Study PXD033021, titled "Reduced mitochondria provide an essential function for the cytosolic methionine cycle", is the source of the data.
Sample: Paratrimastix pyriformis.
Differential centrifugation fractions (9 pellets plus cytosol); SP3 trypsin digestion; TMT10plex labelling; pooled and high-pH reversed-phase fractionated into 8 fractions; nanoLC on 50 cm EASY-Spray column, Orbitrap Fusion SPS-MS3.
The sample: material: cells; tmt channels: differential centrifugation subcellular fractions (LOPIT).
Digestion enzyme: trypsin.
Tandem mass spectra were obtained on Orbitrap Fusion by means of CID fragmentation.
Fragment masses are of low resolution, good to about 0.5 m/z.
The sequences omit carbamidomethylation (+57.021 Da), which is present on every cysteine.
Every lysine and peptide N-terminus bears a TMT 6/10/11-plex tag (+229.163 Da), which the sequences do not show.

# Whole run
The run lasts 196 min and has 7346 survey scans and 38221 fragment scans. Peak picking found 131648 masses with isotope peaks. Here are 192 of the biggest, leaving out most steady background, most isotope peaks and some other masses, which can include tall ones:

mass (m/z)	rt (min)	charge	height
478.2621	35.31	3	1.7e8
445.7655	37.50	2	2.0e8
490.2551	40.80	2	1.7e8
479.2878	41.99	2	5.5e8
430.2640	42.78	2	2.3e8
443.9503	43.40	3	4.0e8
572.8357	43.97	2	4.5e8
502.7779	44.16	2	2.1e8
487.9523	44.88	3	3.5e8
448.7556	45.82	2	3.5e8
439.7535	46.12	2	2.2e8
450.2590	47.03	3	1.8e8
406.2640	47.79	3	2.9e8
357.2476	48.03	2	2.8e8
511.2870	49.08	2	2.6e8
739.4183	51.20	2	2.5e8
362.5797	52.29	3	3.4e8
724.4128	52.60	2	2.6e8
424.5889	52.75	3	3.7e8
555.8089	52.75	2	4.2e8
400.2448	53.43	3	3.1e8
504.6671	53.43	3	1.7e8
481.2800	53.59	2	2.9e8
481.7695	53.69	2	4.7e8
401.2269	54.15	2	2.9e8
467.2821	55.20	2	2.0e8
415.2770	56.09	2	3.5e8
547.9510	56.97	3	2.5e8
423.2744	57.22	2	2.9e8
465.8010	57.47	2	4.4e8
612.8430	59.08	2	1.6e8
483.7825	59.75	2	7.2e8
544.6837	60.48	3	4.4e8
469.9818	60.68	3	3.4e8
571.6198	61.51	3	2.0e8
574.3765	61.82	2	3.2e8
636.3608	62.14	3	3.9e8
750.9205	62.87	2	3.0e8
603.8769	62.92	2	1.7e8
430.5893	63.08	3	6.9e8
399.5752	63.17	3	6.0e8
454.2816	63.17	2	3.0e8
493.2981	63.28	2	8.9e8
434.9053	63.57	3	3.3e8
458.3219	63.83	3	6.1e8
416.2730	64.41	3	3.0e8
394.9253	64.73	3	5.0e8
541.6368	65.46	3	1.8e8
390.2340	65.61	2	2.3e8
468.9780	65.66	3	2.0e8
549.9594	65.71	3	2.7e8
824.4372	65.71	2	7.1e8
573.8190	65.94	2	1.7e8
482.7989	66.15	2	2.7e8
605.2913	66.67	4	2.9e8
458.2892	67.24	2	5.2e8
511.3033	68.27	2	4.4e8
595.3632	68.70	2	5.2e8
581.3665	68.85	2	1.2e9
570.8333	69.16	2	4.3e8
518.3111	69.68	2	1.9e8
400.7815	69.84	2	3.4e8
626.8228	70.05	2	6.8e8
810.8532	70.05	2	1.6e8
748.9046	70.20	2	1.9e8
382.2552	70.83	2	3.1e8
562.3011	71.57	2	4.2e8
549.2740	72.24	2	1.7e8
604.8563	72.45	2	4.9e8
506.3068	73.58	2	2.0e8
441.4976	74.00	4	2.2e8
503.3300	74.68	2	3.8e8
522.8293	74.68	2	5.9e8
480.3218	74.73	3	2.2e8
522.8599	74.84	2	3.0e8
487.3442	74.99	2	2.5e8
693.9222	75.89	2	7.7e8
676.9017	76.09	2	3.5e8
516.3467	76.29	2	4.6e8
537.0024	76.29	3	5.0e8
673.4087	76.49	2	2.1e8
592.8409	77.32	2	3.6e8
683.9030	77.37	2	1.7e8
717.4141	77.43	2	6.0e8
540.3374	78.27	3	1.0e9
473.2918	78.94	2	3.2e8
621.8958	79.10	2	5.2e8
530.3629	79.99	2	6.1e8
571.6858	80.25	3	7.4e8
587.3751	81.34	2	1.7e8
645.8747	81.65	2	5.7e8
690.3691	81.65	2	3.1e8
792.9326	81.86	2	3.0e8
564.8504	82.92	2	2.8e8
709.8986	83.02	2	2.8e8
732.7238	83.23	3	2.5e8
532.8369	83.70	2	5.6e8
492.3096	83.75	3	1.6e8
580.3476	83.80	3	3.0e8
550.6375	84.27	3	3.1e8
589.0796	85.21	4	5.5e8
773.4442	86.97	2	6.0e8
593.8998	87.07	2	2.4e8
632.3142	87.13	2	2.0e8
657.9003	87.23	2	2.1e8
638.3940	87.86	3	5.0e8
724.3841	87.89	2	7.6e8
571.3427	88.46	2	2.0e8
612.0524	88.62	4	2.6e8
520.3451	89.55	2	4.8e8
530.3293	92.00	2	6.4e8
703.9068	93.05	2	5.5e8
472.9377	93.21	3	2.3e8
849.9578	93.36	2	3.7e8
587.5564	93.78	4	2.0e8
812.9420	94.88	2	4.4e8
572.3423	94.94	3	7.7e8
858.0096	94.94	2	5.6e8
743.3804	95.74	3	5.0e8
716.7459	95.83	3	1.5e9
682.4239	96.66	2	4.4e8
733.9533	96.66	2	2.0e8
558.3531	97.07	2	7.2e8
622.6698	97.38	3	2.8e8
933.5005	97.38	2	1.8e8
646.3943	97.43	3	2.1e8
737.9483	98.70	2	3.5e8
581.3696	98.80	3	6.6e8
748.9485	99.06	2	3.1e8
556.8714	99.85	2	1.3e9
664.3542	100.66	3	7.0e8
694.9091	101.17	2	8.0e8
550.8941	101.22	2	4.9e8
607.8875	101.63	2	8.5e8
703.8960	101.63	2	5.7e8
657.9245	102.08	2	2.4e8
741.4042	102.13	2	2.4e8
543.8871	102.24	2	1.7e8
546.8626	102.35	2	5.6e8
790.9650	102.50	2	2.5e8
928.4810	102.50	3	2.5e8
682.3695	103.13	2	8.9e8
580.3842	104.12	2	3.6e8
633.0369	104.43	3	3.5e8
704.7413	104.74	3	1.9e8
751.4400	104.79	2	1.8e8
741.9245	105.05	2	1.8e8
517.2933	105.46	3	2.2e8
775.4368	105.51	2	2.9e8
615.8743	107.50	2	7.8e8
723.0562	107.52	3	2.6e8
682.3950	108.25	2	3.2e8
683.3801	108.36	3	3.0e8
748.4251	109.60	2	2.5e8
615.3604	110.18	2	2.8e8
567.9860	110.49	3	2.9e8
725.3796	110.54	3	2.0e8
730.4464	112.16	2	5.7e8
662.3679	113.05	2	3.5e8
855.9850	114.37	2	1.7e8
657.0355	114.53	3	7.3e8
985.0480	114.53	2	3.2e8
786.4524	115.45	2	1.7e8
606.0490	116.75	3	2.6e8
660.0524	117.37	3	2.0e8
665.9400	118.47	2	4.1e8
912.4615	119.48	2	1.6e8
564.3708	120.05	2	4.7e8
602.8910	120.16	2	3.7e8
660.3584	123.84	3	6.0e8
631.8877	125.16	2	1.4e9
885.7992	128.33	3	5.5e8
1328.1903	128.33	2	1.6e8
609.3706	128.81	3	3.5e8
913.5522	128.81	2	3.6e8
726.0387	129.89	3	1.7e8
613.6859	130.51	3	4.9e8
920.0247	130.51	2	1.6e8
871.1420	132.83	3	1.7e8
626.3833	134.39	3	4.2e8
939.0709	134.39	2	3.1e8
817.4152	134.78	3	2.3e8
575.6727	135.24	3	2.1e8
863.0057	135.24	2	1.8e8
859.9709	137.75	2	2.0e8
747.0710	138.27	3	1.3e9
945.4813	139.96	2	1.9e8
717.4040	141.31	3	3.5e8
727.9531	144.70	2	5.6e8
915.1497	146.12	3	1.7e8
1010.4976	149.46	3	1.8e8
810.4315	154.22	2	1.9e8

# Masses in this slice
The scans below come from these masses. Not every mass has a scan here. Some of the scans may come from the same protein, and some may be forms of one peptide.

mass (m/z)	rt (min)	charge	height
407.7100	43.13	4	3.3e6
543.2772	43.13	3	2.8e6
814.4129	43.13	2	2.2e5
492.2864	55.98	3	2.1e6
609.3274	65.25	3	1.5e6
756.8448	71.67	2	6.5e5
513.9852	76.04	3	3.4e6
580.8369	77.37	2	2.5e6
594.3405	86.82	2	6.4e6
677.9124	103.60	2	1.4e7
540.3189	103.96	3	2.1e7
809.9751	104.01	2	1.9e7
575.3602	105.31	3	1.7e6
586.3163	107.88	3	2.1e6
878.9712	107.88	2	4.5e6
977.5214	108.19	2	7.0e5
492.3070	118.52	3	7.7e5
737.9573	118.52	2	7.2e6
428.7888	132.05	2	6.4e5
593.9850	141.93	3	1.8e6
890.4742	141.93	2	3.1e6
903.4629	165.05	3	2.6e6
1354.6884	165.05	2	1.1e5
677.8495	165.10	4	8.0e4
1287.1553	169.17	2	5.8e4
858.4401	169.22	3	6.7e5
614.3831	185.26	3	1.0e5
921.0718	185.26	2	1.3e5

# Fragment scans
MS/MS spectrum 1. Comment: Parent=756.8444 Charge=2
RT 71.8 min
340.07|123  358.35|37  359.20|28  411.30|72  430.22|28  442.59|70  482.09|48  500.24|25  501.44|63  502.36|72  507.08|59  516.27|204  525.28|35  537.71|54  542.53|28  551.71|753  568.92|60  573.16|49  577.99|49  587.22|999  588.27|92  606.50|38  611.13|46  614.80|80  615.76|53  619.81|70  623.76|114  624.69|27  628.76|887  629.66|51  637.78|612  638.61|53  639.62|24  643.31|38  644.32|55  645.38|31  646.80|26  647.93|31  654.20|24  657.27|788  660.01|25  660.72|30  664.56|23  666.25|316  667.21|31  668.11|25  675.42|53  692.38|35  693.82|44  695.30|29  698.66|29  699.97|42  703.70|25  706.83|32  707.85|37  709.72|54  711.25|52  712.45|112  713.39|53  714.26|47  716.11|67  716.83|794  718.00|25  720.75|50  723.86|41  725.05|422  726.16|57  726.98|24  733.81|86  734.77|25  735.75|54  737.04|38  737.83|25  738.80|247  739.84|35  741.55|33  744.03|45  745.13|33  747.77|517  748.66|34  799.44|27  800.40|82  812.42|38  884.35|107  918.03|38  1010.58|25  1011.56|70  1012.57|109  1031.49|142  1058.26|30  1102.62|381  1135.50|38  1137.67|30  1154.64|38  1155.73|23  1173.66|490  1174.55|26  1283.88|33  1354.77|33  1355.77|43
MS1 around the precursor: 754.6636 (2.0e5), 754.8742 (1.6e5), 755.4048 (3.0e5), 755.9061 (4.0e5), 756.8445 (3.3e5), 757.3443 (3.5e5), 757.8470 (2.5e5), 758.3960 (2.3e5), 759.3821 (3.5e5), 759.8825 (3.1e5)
Peptide matches:
- GHTEDDFAATGY | secure
Ions assigned: y3 = 340.07; y4 = 411.30; b7++ = 516.27; b3 = 525.28; b8++ = 551.71; b9++ = 587.22; b10++ = 637.78; b11++ = 666.25; p-H2O++ = 747.77; b6 = 884.35; b7 = 1031.49; b8 = 1102.62; b9 = 1173.66; b9 iso1 = 1174.55

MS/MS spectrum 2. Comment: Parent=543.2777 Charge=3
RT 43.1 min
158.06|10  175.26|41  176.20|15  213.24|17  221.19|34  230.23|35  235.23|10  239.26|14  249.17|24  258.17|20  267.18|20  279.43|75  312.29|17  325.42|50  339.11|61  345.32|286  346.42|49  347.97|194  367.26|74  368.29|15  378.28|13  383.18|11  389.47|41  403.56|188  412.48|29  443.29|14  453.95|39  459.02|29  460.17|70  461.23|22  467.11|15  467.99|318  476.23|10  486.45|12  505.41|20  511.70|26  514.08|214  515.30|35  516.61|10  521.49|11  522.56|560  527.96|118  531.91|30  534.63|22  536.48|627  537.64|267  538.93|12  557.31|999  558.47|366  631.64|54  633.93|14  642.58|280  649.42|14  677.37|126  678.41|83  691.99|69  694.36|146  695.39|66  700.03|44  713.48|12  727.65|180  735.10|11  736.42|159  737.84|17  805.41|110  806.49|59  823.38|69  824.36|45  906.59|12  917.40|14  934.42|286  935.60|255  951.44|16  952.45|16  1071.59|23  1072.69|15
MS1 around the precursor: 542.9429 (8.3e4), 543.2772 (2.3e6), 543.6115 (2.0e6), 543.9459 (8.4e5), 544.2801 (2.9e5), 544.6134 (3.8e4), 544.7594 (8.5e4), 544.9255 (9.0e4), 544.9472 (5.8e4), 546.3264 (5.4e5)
Peptide matches:
- HFYQEHPDVAR | secure
Ions assigned: y1 = 175.26; y5++ = 279.43; y3 = 345.32; y6++ = 347.97; b1 = 367.26; b1 iso1 = 368.29; y7++ = 412.48; y4 = 460.17; y4 iso1 = 461.23; b5++ = 467.99; b6++ = 536.48; y5 = 557.31; y5 iso1 = 558.47; b8++ = 642.58; b3 = 677.37; b9++ = 691.99; y6 = 694.36; y6 iso1 = 695.39; b10++ = 727.65; b4 = 805.41; b4 iso1 = 806.49; y7 = 823.38; y7 iso1 = 824.36; b5 = 934.42; y8 = 951.44; b6 = 1071.59; b6 iso1 = 1072.69

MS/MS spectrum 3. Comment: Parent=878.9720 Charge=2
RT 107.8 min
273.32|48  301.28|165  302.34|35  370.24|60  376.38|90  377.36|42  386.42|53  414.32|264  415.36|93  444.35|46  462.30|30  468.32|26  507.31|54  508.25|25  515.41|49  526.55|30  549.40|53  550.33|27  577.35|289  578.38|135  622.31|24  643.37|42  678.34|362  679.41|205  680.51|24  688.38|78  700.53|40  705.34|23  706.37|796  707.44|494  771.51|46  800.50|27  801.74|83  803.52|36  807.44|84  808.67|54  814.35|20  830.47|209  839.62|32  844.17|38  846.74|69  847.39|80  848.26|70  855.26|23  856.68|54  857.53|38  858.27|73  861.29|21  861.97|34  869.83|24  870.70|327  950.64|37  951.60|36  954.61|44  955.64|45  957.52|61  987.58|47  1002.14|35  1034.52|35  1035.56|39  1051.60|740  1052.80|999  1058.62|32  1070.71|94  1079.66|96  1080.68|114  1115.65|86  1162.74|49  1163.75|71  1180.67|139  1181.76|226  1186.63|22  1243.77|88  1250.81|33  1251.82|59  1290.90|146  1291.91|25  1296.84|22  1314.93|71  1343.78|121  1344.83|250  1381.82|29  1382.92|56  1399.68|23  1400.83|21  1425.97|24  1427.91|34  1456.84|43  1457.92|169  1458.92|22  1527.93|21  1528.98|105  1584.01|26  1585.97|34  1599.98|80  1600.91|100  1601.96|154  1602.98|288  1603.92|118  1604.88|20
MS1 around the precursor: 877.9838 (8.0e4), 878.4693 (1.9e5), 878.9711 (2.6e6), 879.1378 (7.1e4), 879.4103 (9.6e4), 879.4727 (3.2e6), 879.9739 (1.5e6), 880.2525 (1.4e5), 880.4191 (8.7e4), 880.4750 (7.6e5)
Peptide matches:
- ALYEPFEGNMK | secure
Ions assigned: a1 = 273.32; b1 = 301.28; y1 = 376.38; a2 = 386.42; b2 = 414.32; b2 iso1 = 415.36; y2 = 507.31; a3 = 549.40; b3 = 577.35; b3 iso1 = 578.38; y4 = 678.34; y4 iso1 = 679.41; b4-H2O = 688.38; b4 = 706.37; b5 = 803.52; y5 = 807.44; b6 = 950.64; y6 = 954.61; y7-NH3 = 1034.52; y7 = 1051.60; b7 = 1079.66; y8-H2O = 1162.74; y8 = 1180.67; b9 = 1250.81; y9 = 1343.78; b10 = 1381.82; y10 = 1456.84

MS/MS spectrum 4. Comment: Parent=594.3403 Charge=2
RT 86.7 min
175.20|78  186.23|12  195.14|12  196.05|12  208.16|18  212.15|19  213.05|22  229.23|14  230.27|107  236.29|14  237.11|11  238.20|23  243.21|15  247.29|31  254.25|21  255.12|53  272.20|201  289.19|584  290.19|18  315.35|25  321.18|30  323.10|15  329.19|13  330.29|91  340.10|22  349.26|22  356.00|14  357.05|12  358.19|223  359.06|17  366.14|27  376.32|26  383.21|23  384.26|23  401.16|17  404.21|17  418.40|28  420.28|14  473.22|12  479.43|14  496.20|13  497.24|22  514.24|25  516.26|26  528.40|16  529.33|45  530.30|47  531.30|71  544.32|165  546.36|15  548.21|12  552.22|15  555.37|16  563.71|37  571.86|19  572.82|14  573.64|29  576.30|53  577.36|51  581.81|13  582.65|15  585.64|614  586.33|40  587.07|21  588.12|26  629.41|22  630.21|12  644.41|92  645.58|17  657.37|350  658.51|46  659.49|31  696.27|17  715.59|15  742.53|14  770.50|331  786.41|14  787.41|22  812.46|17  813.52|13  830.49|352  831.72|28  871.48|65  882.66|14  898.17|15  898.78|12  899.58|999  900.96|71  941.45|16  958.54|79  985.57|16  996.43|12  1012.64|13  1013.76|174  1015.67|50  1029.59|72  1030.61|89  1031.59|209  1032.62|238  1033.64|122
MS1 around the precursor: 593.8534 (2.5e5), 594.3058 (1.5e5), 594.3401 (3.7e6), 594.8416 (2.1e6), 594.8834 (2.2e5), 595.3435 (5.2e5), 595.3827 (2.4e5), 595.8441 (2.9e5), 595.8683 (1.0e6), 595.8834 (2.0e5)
Peptide matches:
- QWLLENR | secure
Ions assigned: y1 = 175.20; y2-NH3 = 272.20; y2 = 289.19; a1 = 330.29; b1 = 358.19; b1 iso1 = 359.06; y4-NH3 = 514.24; a2 = 516.26; y4 = 531.30; b2 = 544.32; p-H2O++ = 585.64; a3 = 629.41; y5 = 644.41; y5 iso1 = 645.58; b3 = 657.37; b3 iso1 = 658.51; b4 = 770.50; y6 = 830.49; b5 = 899.58; b6 = 1013.76

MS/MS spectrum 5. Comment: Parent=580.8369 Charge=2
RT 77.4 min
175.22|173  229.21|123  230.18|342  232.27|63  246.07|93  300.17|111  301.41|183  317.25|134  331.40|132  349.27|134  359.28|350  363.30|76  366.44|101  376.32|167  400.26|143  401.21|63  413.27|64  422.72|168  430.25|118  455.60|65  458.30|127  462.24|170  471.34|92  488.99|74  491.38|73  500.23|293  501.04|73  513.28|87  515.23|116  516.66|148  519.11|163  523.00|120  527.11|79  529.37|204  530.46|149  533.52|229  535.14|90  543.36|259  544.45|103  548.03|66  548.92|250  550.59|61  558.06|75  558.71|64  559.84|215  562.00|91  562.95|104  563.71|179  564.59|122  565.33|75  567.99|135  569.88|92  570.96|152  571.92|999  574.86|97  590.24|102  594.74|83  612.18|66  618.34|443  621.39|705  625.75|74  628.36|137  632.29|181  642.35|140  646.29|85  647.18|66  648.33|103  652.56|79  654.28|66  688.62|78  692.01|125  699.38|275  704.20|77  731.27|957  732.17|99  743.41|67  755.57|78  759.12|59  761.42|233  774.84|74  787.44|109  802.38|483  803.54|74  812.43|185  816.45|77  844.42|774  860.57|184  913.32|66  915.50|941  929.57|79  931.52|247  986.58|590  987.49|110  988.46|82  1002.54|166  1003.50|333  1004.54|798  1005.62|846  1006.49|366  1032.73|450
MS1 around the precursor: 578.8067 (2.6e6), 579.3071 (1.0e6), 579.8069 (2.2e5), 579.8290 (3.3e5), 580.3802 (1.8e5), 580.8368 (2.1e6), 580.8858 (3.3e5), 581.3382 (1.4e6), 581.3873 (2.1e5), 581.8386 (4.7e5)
Peptide matches:
- ECVLLAAR | secure
Ions assigned: y1 = 175.22; y2 = 246.07; y3-NH3 = 300.17; y3 = 317.25; b1 = 359.28; y4-NH3 = 413.27; y4 = 430.25; a2 = 491.38; b2 = 519.11; y5 = 543.36; y5 iso1 = 544.45; p-H2O++ = 571.92; a3 = 590.24; b3 = 618.34; y6 = 642.35; b4 = 731.27; b4 iso1 = 732.17; y7 = 802.38; y7 iso1 = 803.54; a5 = 816.45; b5 = 844.42; b6 = 915.50; b7 = 986.58; b7 iso1 = 987.49

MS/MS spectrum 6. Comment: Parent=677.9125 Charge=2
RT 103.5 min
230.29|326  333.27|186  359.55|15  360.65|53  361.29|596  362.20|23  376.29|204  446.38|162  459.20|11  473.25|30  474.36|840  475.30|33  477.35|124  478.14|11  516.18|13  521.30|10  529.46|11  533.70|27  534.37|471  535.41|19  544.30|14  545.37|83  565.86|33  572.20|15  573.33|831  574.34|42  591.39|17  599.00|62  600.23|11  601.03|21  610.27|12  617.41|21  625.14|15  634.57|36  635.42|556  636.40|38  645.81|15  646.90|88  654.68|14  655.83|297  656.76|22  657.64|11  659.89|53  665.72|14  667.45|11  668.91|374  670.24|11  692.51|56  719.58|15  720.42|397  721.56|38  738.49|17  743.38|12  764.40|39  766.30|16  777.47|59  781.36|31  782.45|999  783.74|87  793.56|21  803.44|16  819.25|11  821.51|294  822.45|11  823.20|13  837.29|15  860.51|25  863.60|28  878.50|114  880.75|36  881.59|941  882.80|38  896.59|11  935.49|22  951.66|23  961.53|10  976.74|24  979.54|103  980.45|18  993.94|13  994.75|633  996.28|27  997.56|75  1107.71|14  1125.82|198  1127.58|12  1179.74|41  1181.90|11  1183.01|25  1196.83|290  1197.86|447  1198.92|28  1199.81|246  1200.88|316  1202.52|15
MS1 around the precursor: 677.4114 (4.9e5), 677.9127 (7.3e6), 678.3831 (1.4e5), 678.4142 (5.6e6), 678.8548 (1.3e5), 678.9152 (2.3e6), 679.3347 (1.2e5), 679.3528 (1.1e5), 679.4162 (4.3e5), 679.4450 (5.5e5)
Peptide matches:
- MIVFTGTK | secure
Ions assigned: a1 = 333.27; b1 = 361.29; b1 iso1 = 362.20; y1 = 376.29; a2 = 446.38; b2 = 474.36; b2 iso1 = 475.30; y2 = 477.35; y3 = 534.37; y3 iso1 = 535.41; a3 = 545.37; b3 = 573.33; b3 iso1 = 574.34; y4-H2O = 617.41; y4 = 635.42; y4 iso1 = 636.40; p-H2O++ = 668.91; a4 = 692.51; b4 = 720.42; b4 iso1 = 721.56; y5-H2O = 764.40; y5 = 782.45; a5 = 793.56; b5 = 821.51; b5 iso1 = 822.45; b6-H2O = 860.51; y6-H2O = 863.60; b6 = 878.50; y6 = 881.59; a7 = 951.66; y7-H2O = 976.74; b7 = 979.54; b7 iso1 = 980.45; y7 = 994.75

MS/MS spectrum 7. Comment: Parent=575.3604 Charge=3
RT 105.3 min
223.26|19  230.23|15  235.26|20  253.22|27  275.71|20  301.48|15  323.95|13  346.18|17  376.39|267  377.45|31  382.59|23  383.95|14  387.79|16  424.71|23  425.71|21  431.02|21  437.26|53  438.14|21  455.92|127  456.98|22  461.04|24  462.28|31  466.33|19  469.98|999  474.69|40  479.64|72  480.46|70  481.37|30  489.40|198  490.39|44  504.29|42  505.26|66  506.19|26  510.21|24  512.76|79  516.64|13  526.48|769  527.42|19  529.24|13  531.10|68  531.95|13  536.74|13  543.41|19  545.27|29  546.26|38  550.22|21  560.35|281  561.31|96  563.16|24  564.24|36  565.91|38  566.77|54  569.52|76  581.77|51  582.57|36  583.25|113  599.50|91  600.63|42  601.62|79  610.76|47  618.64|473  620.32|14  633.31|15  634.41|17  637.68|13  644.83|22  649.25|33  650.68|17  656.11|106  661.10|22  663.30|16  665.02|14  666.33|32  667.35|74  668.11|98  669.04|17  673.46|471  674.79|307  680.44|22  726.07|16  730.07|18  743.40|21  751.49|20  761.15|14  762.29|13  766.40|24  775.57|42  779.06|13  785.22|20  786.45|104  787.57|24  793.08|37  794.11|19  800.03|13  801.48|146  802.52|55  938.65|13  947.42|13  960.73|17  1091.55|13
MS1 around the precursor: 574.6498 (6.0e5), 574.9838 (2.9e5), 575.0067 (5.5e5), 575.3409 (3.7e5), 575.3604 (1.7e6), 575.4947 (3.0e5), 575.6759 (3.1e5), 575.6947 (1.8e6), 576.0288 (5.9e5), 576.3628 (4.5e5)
Peptide matches:
- AIAGMGAHILAIK | secure
Ions assigned: y1 = 376.39; y1 iso1 = 377.45; b8++ = 469.98; y2 = 489.40; y2 iso1 = 490.39; y8++ or b9++ = 526.48; y3 = 560.35; y3 iso1 = 561.31; b11++ = 618.64; y11++ = 656.11; y4 or b5 = 673.46; b12++ = 674.79; y5 = 786.45; y5 iso1 = 787.57; b7 = 801.48; b7 iso1 = 802.52

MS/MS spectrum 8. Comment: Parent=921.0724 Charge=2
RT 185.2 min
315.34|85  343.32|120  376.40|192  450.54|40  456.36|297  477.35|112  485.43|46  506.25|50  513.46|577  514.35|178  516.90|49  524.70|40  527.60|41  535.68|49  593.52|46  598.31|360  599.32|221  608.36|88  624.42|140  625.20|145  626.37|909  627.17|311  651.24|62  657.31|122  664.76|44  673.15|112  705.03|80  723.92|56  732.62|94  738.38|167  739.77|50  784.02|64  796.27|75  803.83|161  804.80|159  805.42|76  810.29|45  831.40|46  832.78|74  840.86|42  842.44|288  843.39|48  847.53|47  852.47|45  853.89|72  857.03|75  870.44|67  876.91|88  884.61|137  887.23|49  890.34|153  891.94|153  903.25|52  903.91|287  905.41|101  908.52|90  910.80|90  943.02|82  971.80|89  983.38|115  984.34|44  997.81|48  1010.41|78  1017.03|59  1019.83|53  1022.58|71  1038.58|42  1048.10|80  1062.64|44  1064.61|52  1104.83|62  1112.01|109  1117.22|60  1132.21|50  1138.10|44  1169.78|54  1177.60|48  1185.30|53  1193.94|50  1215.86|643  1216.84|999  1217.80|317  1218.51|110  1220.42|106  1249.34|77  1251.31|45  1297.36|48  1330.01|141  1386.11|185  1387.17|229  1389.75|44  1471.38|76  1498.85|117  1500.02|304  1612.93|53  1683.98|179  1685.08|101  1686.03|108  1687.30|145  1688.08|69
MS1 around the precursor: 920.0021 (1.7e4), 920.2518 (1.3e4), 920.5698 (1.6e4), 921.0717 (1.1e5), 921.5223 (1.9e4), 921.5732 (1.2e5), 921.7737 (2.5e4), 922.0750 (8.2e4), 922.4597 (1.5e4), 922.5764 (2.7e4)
Peptide matches:
- LLGLPFSFIFTK | secure
Ions assigned: a1 = 315.34; b1 = 343.32; y1 = 376.40; b2 = 456.36; y2 = 477.35; a3 = 485.43; b3 = 513.46; b3 iso1 = 514.35; y8++ or b4-H2O = 608.36; y3 = 624.42; b4 = 626.37; b4 iso1 = 627.17; y5 = 884.61; y6 = 971.80; b8 = 1104.83; y8 = 1215.86; y10 = 1386.11; y11 = 1498.85

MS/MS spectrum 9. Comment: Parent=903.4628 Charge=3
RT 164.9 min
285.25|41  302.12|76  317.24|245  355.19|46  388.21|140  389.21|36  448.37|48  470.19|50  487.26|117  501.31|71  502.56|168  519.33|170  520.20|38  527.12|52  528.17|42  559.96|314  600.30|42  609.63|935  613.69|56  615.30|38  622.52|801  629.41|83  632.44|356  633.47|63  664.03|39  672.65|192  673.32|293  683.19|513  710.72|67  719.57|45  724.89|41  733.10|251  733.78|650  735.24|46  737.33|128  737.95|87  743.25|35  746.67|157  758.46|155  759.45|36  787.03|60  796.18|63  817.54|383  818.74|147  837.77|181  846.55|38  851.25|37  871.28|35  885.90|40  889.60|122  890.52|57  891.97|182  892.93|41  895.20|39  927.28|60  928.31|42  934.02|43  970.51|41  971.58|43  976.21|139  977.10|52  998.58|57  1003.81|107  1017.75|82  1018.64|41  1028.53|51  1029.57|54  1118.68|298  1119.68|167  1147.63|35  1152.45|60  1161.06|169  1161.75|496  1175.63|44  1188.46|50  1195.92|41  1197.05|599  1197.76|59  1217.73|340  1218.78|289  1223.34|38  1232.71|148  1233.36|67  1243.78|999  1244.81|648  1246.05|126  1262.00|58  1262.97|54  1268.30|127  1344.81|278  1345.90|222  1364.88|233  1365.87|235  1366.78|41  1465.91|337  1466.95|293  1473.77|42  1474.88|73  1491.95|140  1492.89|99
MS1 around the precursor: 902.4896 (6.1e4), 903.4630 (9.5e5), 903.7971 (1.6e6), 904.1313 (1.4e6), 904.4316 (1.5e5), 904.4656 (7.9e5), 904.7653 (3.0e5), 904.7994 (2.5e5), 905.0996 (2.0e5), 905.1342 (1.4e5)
Peptide matches:
- FAAIGQWDVFTPEQMEQLAAAR | secure
Ions assigned: y3 = 317.24; y4 = 388.21; y4 iso1 = 389.21; b2 = 448.37; b7++ = 502.56; b3 = 519.33; b3 iso1 = 520.20; b8++ = 559.96; b9++ = 609.63; y11++ = 622.52; y6 = 629.41; b4 = 632.44; b4 iso1 = 633.47; y12++ = 673.32; b10++ = 683.19; b11++ = 733.78; y13++ = 746.67; y7 = 758.46; y7 iso1 = 759.45; y14++ = 796.18; b6 = 817.54; b13-H2O++ = 837.77; b13++ = 846.55; y8 = 889.60; y8 iso1 = 890.52; b15++ = 976.21; y9 = 1017.75; y9 iso1 = 1018.64; b8 = 1118.68; b8 iso1 = 1119.68; b18++ = 1161.06; b19++ = 1197.05; b9 = 1217.73; b9 iso1 = 1218.78; y11 = 1243.78; y11 iso1 = 1244.81; y12 = 1344.81; y12 iso1 = 1345.90; b10 = 1364.88; b10 iso1 = 1365.87; b11 = 1465.91; b11 iso1 = 1466.95; y13-H2O = 1473.77; y13 = 1491.95; y13 iso1 = 1492.89

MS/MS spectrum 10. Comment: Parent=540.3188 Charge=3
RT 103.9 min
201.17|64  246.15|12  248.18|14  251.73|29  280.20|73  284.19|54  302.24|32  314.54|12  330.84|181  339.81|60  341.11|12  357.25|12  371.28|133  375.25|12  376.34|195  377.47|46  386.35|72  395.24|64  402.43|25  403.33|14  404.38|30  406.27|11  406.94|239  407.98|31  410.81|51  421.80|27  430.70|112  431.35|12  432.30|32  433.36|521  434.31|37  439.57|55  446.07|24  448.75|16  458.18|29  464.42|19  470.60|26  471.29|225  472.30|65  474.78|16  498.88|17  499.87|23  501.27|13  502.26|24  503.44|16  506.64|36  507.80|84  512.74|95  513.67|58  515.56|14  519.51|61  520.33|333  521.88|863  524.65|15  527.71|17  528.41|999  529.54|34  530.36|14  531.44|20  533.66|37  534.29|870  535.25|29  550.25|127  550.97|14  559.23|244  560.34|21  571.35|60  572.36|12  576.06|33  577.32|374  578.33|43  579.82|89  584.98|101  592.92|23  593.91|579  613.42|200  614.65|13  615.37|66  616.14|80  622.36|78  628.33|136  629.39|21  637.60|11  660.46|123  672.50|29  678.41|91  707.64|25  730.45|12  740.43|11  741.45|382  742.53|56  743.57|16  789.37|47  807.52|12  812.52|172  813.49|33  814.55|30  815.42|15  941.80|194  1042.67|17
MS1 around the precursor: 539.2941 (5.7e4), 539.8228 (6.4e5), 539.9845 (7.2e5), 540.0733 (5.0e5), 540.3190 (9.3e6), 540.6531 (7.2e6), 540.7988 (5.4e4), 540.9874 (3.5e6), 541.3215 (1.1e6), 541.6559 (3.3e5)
Peptide matches:
- DLIGIAETGSGK | secure
Ions assigned: b5++ = 371.28; y1 = 376.34; y1 iso1 = 377.47; y6++ = 404.38; b6++ = 406.94; y7-H2O++ = 430.70; y2 = 433.36; y2 iso1 = 434.31; b7++ = 471.29; b8-H2O++ = 512.74; y3 = 520.33; b8++ = 521.88; p-H2O+++ = 534.29; b9++ = 550.25; b3 = 571.35; b3 iso1 = 572.36; y4 = 577.32; y4 iso1 = 578.33; b10-H2O++ = 584.98; b10++ = 593.91; b11-H2O++ = 613.42; b11++ = 622.36; b4 = 628.33; b4 iso1 = 629.39; y5-H2O = 660.46; y5 = 678.41; b5 = 741.45; b5 iso1 = 742.53; b6 = 812.52; b6 iso1 = 813.49

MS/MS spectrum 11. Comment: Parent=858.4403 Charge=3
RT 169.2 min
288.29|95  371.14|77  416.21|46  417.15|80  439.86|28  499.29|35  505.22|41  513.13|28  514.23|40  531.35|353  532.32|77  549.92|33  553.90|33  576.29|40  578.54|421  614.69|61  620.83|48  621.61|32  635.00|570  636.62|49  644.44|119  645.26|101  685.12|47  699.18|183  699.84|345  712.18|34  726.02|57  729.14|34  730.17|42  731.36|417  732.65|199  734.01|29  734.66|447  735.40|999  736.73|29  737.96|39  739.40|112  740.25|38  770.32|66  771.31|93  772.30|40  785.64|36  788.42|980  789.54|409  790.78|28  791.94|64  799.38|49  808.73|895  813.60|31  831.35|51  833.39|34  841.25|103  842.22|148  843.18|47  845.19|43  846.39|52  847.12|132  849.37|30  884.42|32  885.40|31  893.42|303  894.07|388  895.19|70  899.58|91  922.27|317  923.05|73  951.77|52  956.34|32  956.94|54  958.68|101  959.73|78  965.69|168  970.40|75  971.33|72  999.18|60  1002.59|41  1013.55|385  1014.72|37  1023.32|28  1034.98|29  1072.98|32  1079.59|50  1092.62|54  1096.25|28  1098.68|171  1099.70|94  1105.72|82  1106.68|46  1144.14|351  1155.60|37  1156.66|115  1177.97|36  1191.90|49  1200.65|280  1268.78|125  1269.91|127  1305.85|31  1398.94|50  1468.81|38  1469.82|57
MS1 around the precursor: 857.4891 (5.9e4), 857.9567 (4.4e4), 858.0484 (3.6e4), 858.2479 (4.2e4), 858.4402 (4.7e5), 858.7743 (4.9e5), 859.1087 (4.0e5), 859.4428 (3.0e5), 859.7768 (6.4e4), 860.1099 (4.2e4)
Peptide matches:
- QFAYCAQGIEAFVAGSLNELR | secure
Ions assigned: y2 = 288.29; y3 = 417.15; b2 = 505.22; y4 = 531.35; y4 iso1 = 532.32; b3 = 576.29; b8++ = 578.54; b9++ = 635.00; y5 = 644.44; b10++ = 699.18; y6 = 731.36; b11++ = 734.66; b4 = 739.40; b4 iso1 = 740.25; y7-NH3 = 771.31; y7-NH3 iso1 = 772.30; y7 = 788.42; y7 iso1 = 789.54; b12++ = 808.73; b14++ = 893.42; b5 = 899.58; b15++ = 922.27; y9 = 958.68; y9 iso1 = 959.73; b16++ = 965.69; b6 = 970.40; b7 = 1098.68; b7 iso1 = 1099.70; y10 = 1105.72; y10 iso1 = 1106.68; b8 = 1155.60; b9 = 1268.78; y12 = 1305.85; b11 = 1468.81

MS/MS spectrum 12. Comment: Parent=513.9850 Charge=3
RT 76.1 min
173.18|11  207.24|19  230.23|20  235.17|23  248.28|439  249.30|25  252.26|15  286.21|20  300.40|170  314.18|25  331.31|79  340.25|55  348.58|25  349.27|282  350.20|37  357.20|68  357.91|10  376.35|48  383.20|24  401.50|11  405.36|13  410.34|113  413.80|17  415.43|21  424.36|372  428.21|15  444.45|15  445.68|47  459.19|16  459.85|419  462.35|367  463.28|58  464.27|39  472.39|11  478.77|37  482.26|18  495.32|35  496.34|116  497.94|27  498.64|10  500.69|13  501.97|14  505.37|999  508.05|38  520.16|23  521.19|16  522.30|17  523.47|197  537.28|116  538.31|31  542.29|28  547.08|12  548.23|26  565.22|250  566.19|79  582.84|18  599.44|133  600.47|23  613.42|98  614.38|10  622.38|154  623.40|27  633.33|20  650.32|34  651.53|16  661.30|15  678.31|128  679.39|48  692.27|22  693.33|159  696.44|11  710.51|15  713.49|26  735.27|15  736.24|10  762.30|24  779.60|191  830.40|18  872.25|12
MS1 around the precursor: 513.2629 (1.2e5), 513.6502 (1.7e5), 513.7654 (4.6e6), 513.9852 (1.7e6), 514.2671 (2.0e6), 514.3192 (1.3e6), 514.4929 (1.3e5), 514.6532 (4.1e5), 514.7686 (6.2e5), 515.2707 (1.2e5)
Peptide matches:
- VVNAPHAVFK | secure
Ions assigned: y1 = 376.35; b2-H2O = 410.34; b6++ = 424.36; b7++ = 459.85; y2-H2O = 505.37; y2 = 523.47; b3 = 542.29; b4 = 613.42; b4 iso1 = 614.38; y3 = 622.38; y3 iso1 = 623.40; y4 = 693.33

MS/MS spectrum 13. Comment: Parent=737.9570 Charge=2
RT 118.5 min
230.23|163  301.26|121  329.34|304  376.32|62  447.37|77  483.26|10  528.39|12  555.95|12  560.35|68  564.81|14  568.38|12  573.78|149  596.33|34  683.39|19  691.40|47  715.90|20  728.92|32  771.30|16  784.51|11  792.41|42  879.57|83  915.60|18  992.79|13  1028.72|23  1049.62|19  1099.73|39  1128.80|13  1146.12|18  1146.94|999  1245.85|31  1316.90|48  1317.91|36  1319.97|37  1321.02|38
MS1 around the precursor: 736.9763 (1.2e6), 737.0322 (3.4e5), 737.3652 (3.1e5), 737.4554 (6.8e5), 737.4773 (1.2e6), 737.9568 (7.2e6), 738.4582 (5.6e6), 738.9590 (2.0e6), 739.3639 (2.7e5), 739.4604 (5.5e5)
Peptide matches:
- VPGLSTMLAK | secure
Ions assigned: a1 = 301.26; b1 = 329.34; y1 = 376.32; y2 = 447.37; y3 = 560.35; y9++ = 573.78; b4 = 596.33; b5 = 683.39; y4 = 691.40; p-H2O++ = 728.92; b6 = 784.51; y5 = 792.41; y6 = 879.57; b7 = 915.60; b8 = 1028.72; b9 = 1099.73; y9 = 1146.94

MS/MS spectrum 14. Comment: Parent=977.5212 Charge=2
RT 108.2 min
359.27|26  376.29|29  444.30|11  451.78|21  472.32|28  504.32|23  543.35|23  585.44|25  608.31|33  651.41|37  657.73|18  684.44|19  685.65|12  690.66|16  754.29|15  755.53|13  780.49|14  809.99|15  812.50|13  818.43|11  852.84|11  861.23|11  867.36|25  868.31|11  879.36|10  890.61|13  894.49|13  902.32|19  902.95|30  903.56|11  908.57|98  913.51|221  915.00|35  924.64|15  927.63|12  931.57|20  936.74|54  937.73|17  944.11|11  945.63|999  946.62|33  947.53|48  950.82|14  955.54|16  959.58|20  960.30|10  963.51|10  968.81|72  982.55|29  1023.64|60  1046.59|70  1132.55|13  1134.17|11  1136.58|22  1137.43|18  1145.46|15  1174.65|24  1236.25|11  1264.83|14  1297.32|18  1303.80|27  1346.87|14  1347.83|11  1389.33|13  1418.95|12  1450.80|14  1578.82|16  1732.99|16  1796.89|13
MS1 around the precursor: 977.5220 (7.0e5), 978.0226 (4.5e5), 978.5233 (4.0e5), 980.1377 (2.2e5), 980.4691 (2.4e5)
Peptide matches:
- ELAM[Oxidation]QIDQEFQK | secure
Ions assigned: y1 = 376.29; b2 = 472.32; y2 = 504.32; b3 = 543.35; y3 = 651.41; y4 = 780.49; y5 = 908.57; b6-H2O = 913.51; b6 = 931.57; y6 = 1023.64; b7 = 1046.59; y7 = 1136.58; y7 iso1 = 1137.43; b8 = 1174.65; b9 = 1303.80

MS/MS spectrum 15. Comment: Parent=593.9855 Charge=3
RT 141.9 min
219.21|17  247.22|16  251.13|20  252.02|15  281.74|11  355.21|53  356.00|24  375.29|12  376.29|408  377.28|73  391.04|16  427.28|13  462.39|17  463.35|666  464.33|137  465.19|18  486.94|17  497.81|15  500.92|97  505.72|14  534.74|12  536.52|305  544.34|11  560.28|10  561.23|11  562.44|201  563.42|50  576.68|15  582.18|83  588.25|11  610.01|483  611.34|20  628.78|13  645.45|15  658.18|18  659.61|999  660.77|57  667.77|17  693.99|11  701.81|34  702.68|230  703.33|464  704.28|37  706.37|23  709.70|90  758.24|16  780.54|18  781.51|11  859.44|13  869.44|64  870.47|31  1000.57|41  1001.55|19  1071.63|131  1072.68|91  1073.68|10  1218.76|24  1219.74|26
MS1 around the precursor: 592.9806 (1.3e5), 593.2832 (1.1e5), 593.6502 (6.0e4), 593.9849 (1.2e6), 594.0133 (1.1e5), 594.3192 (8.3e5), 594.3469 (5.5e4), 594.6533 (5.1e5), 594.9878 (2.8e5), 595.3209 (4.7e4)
Peptide matches:
- VFDDYMAFVSK | secure
Ions assigned: y4++ = 355.21; y1 = 376.29; y1 iso1 = 377.28; y2 = 463.35; y2 iso1 = 464.33; b6++ = 500.92; b7++ = 536.52; y3 = 562.44; b8++ = 610.01; b9++ = 659.61; b10++ = 703.33; b4 = 706.37; y4 = 709.70; b5 = 869.44; b5 iso1 = 870.47; b6 = 1000.57; b6 iso1 = 1001.55; b7 = 1071.63; b7 iso1 = 1072.68; b8 = 1218.76

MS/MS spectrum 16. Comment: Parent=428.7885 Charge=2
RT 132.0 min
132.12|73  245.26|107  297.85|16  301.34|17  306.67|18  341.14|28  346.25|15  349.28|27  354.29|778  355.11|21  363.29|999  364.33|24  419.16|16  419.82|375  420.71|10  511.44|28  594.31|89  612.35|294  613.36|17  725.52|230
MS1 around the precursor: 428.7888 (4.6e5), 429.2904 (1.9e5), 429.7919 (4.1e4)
Peptide matches: no confident match

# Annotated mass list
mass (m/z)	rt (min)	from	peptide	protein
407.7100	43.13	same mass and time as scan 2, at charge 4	HFYQEHPDVAR	RNA helicase (A0ABQ8UQV3)
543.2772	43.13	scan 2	HFYQEHPDVAR	RNA helicase (A0ABQ8UQV3)
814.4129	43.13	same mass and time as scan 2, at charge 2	HFYQEHPDVAR	RNA helicase (A0ABQ8UQV3)
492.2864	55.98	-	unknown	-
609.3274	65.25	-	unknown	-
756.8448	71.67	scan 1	GHTEDDFAATGY	acetyl-CoA carboxytransferase (A0ABQ8UHD7)
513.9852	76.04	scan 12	VVNAPHAVFK	acetyl-CoA carboxytransferase (A0ABQ8UHD7)
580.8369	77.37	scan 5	ECVLLAAR	acetyl-CoA carboxytransferase (A0ABQ8UHD7)
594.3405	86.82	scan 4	QWLLENR	acetyl-CoA carboxytransferase (A0ABQ8UHD7)
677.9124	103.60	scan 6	MIVFTGTK	RNA helicase (A0ABQ8UQV3)
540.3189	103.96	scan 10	DLIGIAETGSGK	RNA helicase (A0ABQ8UQV3)
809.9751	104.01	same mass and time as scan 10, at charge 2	DLIGIAETGSGK	RNA helicase (A0ABQ8UQV3)
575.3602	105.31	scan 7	AIAGMGAHILAIK	acetyl-CoA carboxytransferase (A0ABQ8UHD7)
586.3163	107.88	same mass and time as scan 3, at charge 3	ALYEPFEGNMK	acetyl-CoA carboxytransferase (A0ABQ8UHD7)
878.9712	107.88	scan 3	ALYEPFEGNMK	acetyl-CoA carboxytransferase (A0ABQ8UHD7)
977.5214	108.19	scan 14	ELAM[Oxidation]QIDQEFQK	RNA helicase (A0ABQ8UQV3)
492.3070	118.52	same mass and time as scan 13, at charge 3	VPGLSTMLAK	Vesicle transport protein (A0ABQ8UVP5)
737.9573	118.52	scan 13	VPGLSTMLAK	Vesicle transport protein (A0ABQ8UVP5)
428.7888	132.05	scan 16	unknown	-
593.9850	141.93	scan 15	VFDDYMAFVSK	acetyl-CoA carboxytransferase (A0ABQ8UHD7)
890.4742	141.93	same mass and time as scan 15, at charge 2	VFDDYMAFVSK	acetyl-CoA carboxytransferase (A0ABQ8UHD7)
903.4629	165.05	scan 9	FAAIGQWDVFTPEQMEQLAAAR	acetyl-CoA carboxytransferase (A0ABQ8UHD7)
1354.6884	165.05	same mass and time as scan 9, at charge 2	FAAIGQWDVFTPEQMEQLAAAR	acetyl-CoA carboxytransferase (A0ABQ8UHD7)
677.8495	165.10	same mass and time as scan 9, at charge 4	FAAIGQWDVFTPEQMEQLAAAR	acetyl-CoA carboxytransferase (A0ABQ8UHD7)
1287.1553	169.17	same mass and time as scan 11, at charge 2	QFAYCAQGIEAFVAGSLNELR	acetyl-CoA carboxytransferase (A0ABQ8UHD7)
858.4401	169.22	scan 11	QFAYCAQGIEAFVAGSLNELR	acetyl-CoA carboxytransferase (A0ABQ8UHD7)
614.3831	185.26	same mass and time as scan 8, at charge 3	LLGLPFSFIFTK	Vesicle transport protein (A0ABQ8UVP5)
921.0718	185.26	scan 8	LLGLPFSFIFTK	Vesicle transport protein (A0ABQ8UVP5)

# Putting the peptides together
- Scans 1, 3, 4, 5, 7, 9, 11, 12 and 15: 9 peptides of acetyl-CoA carboxytransferase (PAPYR_5624, A0ABQ8UHD7). These scans cover residues 377-388, 551-571, 586-607, 636-645, 685-691, 806-813, 874-886, 988-998 and 1158-1168 of its 1345 residues.
- Scans 2, 6, 10 and 14: 4 peptides of RNA helicase (PAPYR_3459, A0ABQ8UQV3). These scans cover residues 127-137, 204-215, 249-260 and 414-421 of its 647 residues.
- Scans 8 and 13: 2 peptides of Vesicle transport protein (PAPYR_432, A0ABQ8UVP5). These scans cover residues 110-131 of its 144 residues.